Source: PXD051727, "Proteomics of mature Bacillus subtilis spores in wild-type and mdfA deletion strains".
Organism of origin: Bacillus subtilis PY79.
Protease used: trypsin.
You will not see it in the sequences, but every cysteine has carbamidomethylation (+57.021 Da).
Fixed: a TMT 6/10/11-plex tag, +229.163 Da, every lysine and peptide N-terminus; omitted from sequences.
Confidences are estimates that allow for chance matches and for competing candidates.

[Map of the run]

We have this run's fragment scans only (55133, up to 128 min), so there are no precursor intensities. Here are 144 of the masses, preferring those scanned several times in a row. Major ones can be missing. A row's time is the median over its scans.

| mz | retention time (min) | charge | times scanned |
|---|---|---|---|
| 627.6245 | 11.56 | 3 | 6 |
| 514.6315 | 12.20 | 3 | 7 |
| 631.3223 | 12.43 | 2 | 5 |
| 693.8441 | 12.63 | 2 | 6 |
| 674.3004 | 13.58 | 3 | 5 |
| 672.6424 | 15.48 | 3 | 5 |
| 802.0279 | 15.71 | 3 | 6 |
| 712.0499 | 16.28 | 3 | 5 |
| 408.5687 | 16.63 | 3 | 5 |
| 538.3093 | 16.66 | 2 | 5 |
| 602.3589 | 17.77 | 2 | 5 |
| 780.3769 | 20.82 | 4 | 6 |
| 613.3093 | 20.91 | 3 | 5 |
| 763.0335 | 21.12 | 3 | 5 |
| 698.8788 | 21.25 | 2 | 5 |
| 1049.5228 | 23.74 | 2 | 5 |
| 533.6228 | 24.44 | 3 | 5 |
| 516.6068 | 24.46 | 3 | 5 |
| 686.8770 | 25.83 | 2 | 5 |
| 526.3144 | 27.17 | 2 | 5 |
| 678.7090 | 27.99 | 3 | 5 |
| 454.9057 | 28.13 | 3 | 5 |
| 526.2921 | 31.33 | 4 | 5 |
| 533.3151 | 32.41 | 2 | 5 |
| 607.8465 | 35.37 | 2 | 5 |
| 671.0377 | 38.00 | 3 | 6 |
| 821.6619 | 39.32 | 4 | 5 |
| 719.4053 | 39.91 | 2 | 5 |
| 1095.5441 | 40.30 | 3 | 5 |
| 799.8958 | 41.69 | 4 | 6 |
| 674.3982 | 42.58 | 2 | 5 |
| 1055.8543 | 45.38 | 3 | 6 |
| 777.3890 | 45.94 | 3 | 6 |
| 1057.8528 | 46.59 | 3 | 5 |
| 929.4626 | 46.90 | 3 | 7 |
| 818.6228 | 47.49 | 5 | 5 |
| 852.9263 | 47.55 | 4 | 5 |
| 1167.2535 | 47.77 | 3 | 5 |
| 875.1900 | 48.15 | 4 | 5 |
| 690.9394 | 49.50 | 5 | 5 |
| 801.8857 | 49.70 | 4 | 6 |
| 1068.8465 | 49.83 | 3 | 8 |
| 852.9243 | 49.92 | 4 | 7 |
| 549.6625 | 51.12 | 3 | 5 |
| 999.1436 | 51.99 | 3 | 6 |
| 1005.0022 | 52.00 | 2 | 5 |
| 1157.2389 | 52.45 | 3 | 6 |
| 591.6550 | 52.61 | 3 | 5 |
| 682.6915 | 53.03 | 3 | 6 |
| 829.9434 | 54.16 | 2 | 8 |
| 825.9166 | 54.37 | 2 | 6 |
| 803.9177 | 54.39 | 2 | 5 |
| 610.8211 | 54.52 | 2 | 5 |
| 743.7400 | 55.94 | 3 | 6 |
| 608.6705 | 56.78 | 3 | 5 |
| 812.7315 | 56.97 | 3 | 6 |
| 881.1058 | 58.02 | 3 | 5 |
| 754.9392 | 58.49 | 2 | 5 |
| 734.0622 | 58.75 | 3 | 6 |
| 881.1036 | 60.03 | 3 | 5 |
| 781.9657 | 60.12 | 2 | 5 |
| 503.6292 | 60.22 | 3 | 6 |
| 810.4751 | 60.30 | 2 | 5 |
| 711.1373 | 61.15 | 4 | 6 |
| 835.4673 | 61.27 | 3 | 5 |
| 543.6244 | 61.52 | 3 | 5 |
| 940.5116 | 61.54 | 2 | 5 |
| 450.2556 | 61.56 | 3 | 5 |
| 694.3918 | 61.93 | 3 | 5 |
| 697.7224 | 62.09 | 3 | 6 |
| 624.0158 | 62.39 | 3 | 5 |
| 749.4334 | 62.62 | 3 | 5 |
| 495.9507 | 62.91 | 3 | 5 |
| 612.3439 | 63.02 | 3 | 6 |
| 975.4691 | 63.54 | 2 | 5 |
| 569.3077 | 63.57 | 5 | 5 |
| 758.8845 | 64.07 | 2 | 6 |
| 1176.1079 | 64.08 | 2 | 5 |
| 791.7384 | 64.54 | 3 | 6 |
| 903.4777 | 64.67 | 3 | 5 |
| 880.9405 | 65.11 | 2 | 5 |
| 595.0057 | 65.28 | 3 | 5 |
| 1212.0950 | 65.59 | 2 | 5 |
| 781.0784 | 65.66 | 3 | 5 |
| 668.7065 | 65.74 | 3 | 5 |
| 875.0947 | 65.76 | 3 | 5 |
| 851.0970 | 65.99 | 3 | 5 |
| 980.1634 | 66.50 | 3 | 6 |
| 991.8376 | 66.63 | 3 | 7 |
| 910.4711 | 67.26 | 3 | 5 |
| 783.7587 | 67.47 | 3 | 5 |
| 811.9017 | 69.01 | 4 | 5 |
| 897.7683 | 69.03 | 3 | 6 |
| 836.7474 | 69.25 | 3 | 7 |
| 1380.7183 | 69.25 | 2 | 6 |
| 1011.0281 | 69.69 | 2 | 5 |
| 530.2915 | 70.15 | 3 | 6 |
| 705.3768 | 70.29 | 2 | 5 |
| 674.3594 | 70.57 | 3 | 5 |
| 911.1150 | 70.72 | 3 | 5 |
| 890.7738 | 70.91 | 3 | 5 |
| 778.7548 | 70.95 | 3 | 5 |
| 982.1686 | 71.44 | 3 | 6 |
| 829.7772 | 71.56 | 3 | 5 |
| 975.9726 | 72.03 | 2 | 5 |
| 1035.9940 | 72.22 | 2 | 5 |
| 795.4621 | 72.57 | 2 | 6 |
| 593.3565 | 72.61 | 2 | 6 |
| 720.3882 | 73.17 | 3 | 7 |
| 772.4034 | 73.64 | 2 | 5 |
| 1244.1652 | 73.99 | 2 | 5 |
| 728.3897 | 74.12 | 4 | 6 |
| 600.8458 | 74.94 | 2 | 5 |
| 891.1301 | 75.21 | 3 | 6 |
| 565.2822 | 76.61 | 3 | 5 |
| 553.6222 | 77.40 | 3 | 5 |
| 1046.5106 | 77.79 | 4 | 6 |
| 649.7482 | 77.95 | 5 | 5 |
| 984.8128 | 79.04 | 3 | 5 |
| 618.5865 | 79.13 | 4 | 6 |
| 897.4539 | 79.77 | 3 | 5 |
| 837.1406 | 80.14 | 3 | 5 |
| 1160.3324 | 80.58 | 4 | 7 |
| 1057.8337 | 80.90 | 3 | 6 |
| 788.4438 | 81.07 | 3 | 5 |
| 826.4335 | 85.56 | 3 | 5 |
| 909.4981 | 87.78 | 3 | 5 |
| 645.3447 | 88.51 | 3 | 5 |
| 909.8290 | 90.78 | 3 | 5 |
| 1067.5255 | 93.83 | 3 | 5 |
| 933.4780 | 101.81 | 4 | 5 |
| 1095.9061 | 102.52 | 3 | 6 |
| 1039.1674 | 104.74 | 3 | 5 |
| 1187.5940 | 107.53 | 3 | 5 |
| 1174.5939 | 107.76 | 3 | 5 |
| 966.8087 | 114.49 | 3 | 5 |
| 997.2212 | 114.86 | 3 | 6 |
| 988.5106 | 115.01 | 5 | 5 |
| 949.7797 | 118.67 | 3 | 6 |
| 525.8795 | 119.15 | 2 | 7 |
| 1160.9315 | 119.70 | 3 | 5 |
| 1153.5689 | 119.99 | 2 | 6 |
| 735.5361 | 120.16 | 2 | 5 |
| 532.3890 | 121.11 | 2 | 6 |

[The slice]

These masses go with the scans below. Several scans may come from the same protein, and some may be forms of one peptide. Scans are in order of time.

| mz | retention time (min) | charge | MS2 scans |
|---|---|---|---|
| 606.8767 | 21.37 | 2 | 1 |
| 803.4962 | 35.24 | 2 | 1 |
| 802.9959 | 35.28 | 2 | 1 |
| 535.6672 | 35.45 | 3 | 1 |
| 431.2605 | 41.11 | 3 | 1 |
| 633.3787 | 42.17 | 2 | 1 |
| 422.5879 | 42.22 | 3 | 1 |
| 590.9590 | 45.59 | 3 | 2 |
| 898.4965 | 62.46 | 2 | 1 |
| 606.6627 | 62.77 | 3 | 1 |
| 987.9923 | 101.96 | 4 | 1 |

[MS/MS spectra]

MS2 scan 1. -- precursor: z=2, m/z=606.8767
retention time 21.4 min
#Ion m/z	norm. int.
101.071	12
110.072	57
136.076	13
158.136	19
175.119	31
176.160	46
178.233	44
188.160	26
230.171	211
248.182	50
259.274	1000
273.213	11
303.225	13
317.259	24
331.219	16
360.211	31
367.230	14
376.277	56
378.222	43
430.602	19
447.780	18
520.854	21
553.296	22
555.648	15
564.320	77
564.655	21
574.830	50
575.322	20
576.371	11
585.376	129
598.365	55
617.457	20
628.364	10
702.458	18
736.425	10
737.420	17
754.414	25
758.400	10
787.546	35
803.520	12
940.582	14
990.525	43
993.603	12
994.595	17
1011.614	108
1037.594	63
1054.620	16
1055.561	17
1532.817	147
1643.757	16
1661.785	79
Match: no confident match

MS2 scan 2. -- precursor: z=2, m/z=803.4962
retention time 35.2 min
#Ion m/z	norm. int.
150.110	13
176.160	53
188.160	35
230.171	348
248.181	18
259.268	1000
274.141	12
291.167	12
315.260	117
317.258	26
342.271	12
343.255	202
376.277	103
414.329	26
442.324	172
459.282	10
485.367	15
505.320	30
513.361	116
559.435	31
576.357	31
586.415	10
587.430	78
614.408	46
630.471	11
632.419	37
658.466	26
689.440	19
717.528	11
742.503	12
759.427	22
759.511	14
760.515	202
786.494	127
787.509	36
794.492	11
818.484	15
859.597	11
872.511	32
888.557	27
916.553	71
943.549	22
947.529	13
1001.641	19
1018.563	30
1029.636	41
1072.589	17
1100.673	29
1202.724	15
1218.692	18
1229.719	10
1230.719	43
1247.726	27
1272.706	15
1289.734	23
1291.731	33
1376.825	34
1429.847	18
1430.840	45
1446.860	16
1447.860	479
Match: KAEELAEK selected as M+1, probability 90%
Protein: Cysteine synthase (cysK, P37887)
Peak assignments: 230.171 = whole tag, 376.277 = y(1), 505.320 = y(2), 559.435 = a(1), 576.357 = y(3), 587.430 = b(1), 630.471 = a(2), 658.466 = b(2), 689.440 = y(4), 759.511 = a(3), 760.515 = a(3) iso1, 787.509 = b(3), 818.484 = y(5), 888.557 = a(4), 916.553 = b(4), 947.529 = y(6), 1001.641 = a(5), 1018.563 = y(7), 1029.636 = b(5), 1100.673 = b(6), 1229.719 = b(7), 1230.719 = b(7) iso1

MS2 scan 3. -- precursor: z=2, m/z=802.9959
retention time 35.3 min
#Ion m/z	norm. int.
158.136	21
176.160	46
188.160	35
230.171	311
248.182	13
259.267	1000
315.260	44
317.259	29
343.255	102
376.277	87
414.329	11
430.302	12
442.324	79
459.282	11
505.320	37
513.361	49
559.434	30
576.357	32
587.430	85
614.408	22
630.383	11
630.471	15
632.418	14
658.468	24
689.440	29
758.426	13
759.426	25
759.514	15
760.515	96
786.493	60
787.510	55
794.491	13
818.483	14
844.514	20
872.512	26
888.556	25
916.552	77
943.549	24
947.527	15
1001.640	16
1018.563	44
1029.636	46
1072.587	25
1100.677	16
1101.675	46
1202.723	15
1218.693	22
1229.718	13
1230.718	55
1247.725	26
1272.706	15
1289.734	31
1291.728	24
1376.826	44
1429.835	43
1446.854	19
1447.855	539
Match: KAEELAEK, probability 99%
Protein: Cysteine synthase (cysK, P37887)
Peak assignments: 230.171 = whole tag, 376.277 = y(1), 505.320 = y(2), 559.434 = a(1), 576.357 = y(3), 587.430 = b(1), 630.471 = a(2), 658.468 = b(2), 689.440 = y(4), 759.514 = a(3), 787.510 = b(3), 818.483 = y(5), 888.556 = a(4), 916.552 = b(4), 947.527 = y(6), 1001.640 = a(5), 1018.563 = y(7), 1029.636 = b(5), 1100.677 = b(6), 1229.718 = b(7)

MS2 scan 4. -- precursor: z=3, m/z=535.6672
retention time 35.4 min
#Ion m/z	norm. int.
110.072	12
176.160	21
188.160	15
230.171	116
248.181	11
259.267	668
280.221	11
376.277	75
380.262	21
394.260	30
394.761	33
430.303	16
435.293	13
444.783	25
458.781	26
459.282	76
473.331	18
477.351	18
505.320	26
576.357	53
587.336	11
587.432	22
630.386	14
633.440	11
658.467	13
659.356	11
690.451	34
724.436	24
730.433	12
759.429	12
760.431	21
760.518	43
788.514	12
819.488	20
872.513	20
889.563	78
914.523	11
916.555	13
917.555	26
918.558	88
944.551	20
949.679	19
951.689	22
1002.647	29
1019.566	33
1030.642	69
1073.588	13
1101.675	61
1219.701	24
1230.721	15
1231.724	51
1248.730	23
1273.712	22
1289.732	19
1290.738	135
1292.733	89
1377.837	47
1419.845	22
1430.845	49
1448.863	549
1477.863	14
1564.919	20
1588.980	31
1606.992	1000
The same neutral mass as scan 3, in a different charge state and at about the same time. The peaks in common include scan 3's b(1), b(2), b(4), y(1), y(2) and y(3).
Match: KAEELAEK, probability 90%
Protein: Cysteine synthase (cysK, P37887)
Peak assignments: 230.171 = whole tag, 376.277 = y(1), 394.260 = b(3)^2, 458.781 = b(4)^2, 505.320 = y(2), 576.357 = y(3), 587.432 = b(1), 658.467 = b(2), 916.555 = b(4)

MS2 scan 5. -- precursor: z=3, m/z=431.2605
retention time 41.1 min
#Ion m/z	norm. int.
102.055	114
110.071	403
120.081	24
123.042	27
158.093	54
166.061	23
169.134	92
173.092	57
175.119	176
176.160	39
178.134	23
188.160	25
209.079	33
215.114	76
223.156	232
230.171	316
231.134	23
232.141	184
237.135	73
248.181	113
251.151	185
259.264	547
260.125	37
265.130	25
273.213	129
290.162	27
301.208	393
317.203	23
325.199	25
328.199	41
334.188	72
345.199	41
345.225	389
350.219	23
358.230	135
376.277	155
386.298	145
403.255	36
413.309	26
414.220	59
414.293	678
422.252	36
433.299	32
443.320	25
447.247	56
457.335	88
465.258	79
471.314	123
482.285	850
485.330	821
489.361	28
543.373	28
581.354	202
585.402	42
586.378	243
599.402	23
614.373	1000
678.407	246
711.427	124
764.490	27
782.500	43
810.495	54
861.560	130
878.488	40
Match: AIAEPVHIGR, probability 99%
Protein: Putative esterase ComA2 (yuxO, P14205)
Peak assignments: 102.055 = imm(E), 110.071 = imm(H), 158.093 = y(1)-NH3, 175.119 = y(1), 215.114 = y(2)-NH3, 223.156 = int HI-CO, 230.171 = whole tag, 232.141 = y(2), 237.135 = int VH, 251.151 = int HI, 273.213 = a(1), 301.208 = b(1), 328.199 = y(3)-NH3, 334.188 = int PVH, 345.225 = y(3), 350.219 = int VHI, 386.298 = a(2), 414.293 = b(2), 457.335 = a(3), 465.258 = y(4)-NH3, 482.285 = y(4), 485.330 = b(3), 581.354 = y(5), 586.378 = a(4), 614.373 = b(4), 678.407 = y(6), 711.427 = b(5), 782.500 = a(6), 810.495 = b(6), 878.488 = y(8)

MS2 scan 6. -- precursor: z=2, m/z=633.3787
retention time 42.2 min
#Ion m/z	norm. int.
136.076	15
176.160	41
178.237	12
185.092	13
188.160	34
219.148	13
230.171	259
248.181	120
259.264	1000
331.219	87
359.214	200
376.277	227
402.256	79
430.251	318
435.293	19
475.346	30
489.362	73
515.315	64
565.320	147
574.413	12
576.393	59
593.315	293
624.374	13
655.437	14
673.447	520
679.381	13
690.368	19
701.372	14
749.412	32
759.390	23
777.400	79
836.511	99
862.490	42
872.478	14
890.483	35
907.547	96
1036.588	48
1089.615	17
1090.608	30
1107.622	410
Match: EAYPSIK, probability 99%
Protein: Cysteine synthase (cysK, P37887)
Peak assignments: 136.076 = imm(Y), 185.092 = int PS, 230.171 = whole tag, 331.219 = a(1), 359.214 = b(1), 376.277 = y(1), 402.256 = a(2), 430.251 = b(2), 489.362 = y(2), 565.320 = a(3), 576.393 = y(3), 593.315 = b(3), 624.374 = precursor-H2O^2, 655.437 = y(4)-H2O, 673.447 = y(4), 690.368 = b(4), 759.390 = b(5)-H2O, 777.400 = b(5), 836.511 = y(5), 862.490 = a(6), 872.478 = b(6)-H2O, 890.483 = b(6), 907.547 = y(6)

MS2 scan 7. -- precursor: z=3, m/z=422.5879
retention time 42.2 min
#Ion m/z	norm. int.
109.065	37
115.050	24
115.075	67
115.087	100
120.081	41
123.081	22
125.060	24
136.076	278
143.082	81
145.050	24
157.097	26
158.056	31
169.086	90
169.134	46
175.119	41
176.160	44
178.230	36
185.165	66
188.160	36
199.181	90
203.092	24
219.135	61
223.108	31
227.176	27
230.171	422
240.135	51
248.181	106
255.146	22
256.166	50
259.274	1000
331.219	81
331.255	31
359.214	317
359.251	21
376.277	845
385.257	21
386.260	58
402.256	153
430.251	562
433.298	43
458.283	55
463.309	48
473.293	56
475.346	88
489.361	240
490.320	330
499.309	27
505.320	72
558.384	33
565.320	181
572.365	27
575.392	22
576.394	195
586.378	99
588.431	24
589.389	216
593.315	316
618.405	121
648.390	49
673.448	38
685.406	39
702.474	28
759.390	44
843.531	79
The same neutral mass as scan 6, at another charge and at about the same time. Shared peaks include scan 6's b(1), b(2), b(3), y(1), y(2), y(3) and y(4).
Match: EAYPSIK, probability 99%
Protein: Cysteine synthase (cysK, P37887)
Peak assignments: 136.076 = imm(Y), 230.171 = whole tag, 331.219 = a(1), 359.214 = b(1), 359.251 = y(1)-NH3, 376.277 = y(1), 402.256 = a(2), 430.251 = b(2), 489.361 = y(2), 558.384 = y(3)-H2O, 565.320 = a(3), 576.394 = y(3), 593.315 = b(3), 673.448 = y(4), 759.390 = b(5)-H2O

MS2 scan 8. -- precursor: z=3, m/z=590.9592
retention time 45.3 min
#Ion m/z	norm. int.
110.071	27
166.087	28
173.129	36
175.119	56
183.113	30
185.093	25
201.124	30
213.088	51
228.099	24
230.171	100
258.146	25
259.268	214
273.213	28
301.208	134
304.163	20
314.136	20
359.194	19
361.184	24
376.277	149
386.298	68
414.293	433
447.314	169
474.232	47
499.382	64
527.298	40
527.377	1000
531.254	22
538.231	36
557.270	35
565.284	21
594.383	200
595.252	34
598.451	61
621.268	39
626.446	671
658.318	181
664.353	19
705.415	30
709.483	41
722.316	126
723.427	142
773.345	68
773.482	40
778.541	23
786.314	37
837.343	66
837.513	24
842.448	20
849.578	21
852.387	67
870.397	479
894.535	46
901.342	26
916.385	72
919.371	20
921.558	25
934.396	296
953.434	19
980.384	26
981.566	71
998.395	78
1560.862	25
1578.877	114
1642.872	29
Match: AILVM(ox)PDTM(diox)SMER, probability 50%; AILVM(ox)PDTMSM(diox)ER, probability 40%
The doubt is over which residue is modified.
Protein: Cysteine synthase (cysK, P37887)
Peak assignments, taking the likeliest candidate: 175.119 = y(1), 185.093 = int PD-CO, 213.088 = int PD, 230.171 = whole tag, 273.213 = a(1), 301.208 = b(1), 304.163 = y(2), 314.136 = int PDT, 386.298 = a(2), 414.293 = b(2), 499.382 = a(3), 527.377 = b(3), 598.451 = a(4), 626.446 = b(4), 709.483 = b(5)-CH4SO, 773.482 = b(5), 786.314 = y(6), 901.342 = y(7), 921.558 = b(7)-CH4SO, 980.384 = y(8)-H2O, 998.395 = y(8)

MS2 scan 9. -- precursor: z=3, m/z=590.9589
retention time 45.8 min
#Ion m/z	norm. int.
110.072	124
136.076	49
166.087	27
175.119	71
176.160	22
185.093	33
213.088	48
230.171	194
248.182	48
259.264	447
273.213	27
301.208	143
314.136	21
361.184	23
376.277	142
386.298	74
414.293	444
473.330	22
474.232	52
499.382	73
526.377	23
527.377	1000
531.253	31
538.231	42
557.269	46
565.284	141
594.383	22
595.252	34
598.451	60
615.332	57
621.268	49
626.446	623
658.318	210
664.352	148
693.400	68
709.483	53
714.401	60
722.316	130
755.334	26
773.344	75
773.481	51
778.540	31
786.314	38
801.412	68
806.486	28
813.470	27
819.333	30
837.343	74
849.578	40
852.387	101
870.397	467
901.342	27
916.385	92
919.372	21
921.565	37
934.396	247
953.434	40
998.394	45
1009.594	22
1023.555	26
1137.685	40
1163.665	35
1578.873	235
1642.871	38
Match: AILVM(ox)PDTM(diox)SMER, probability 50%; AILVM(ox)PDTMSM(diox)ER, probability 40%
The doubt is over which residue is modified.
Protein: Cysteine synthase (cysK, P37887)
Peak assignments, taking the likeliest candidate: 175.119 = y(1), 230.171 = whole tag, 273.213 = a(1), 301.208 = b(1), 314.136 = int PDT, 386.298 = a(2), 414.293 = b(2), 499.382 = a(3), 527.377 = b(3), 598.451 = a(4), 626.446 = b(4), 709.483 = b(5)-CH4SO, 773.481 = b(5), 786.314 = y(6), 901.342 = y(7), 921.565 = b(7)-CH4SO, 998.394 = y(8)

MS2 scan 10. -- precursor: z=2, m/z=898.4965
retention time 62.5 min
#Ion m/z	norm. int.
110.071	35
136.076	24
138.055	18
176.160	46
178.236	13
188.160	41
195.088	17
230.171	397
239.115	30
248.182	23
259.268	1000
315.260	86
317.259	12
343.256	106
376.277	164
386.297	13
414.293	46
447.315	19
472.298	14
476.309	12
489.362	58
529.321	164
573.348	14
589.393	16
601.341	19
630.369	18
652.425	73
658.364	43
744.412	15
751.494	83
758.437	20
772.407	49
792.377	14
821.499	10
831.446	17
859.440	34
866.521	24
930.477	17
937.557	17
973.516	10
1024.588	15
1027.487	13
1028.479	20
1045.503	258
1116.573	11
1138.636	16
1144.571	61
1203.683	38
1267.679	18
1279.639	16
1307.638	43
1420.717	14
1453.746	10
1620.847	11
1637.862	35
Match: LADENSADVYLK, probability 99%
Protein: Cysteine synthase (cysK, P37887)
Peak assignments: 136.076 = imm(Y), 230.171 = whole tag, 315.260 = a(1), 343.256 = b(1), 376.277 = y(1), 386.297 = a(2), 414.293 = b(2), 489.362 = y(2), 529.321 = b(3), 630.369 = a(4), 652.425 = y(3), 658.364 = b(4), 744.412 = a(5), 751.494 = y(4), 772.407 = b(5), 831.446 = a(6), 859.440 = b(6), 866.521 = y(5), 930.477 = b(7), 937.557 = y(6), 1024.588 = y(7), 1027.487 = b(8)-H2O, 1028.479 = b(8)-NH3, 1045.503 = b(8), 1116.573 = a(9), 1138.636 = y(8), 1144.571 = b(9), 1267.679 = y(9), 1279.639 = a(10), 1307.638 = b(10), 1420.717 = b(11), 1453.746 = y(11)

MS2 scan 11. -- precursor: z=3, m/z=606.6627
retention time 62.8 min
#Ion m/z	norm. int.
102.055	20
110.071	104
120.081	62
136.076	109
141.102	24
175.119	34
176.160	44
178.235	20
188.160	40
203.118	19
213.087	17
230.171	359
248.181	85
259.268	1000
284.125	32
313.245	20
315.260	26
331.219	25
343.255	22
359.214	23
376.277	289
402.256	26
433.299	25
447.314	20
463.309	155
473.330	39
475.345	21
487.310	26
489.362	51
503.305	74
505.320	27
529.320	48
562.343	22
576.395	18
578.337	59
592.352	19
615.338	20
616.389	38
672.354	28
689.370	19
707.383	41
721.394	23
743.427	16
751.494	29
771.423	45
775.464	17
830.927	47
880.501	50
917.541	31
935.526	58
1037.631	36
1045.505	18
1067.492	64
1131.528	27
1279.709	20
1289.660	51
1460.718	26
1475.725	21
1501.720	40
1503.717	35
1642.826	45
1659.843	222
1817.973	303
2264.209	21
Match: LADENSADVYLK, carrying a sodium ion in place of a proton (+21.982 Da) at an undetermined site, probability 40%; none of these, probability 60%
Protein: Cysteine synthase (cysK, P37887), if the peptide is right
Peak assignments: 102.055 = imm(E), 136.076 = imm(Y), 230.171 = whole tag, 315.260 = a(1), 343.255 = b(1), 376.277 = y(1), 489.362 = y(2), 529.320 = b(3), 751.494 = y(4), 1067.492 = b(8), 1289.660 = y(9), 1475.725 = y(11), 1817.973 = precursor

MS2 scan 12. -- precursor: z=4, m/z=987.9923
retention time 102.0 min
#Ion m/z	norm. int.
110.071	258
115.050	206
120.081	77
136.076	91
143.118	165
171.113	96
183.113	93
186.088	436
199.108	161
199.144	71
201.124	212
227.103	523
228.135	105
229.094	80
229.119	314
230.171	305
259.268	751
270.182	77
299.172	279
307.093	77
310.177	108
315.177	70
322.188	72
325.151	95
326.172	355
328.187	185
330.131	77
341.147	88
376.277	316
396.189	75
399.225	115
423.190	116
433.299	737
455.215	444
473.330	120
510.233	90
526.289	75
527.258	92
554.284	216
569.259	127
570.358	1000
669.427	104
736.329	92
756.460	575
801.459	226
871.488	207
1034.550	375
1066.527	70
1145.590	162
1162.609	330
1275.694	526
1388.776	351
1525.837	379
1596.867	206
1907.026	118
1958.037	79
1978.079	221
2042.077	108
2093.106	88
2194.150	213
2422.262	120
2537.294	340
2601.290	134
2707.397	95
Match: unknown

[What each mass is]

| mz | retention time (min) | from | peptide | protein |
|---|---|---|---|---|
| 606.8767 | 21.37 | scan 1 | unassigned | - |
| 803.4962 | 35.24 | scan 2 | KAEELAEK selected as M+1 | cysK |
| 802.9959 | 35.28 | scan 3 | KAEELAEK | cysK |
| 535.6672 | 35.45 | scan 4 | KAEELAEK | cysK |
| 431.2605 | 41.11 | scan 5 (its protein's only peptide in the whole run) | AIAEPVHIGR | yuxO (rests on one peptide) |
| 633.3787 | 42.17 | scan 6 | EAYPSIK | cysK |
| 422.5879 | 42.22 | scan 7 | EAYPSIK | cysK |
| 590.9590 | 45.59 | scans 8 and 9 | AILVM(ox)PDTM(diox)SMER (site uncertain) | cysK |
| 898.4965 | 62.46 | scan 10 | LADENSADVYLK | cysK |
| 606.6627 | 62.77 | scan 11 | LADENSADVYLK, carrying a sodium ion in place of a proton (+21.982 Da) at an undetermined site (only a guess) | cysK, if the peptide is right |
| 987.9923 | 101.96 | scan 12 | unassigned | - |

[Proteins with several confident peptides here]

- Scans 2, 3, 4, 6, 7, 8, 9 and 10: 4 peptides of Cysteine synthase (cysK, P37887). These scans cover residues 23-34, 91-103, 129-136 and 193-199 of its 308 residues. Scan 11 may belong here too.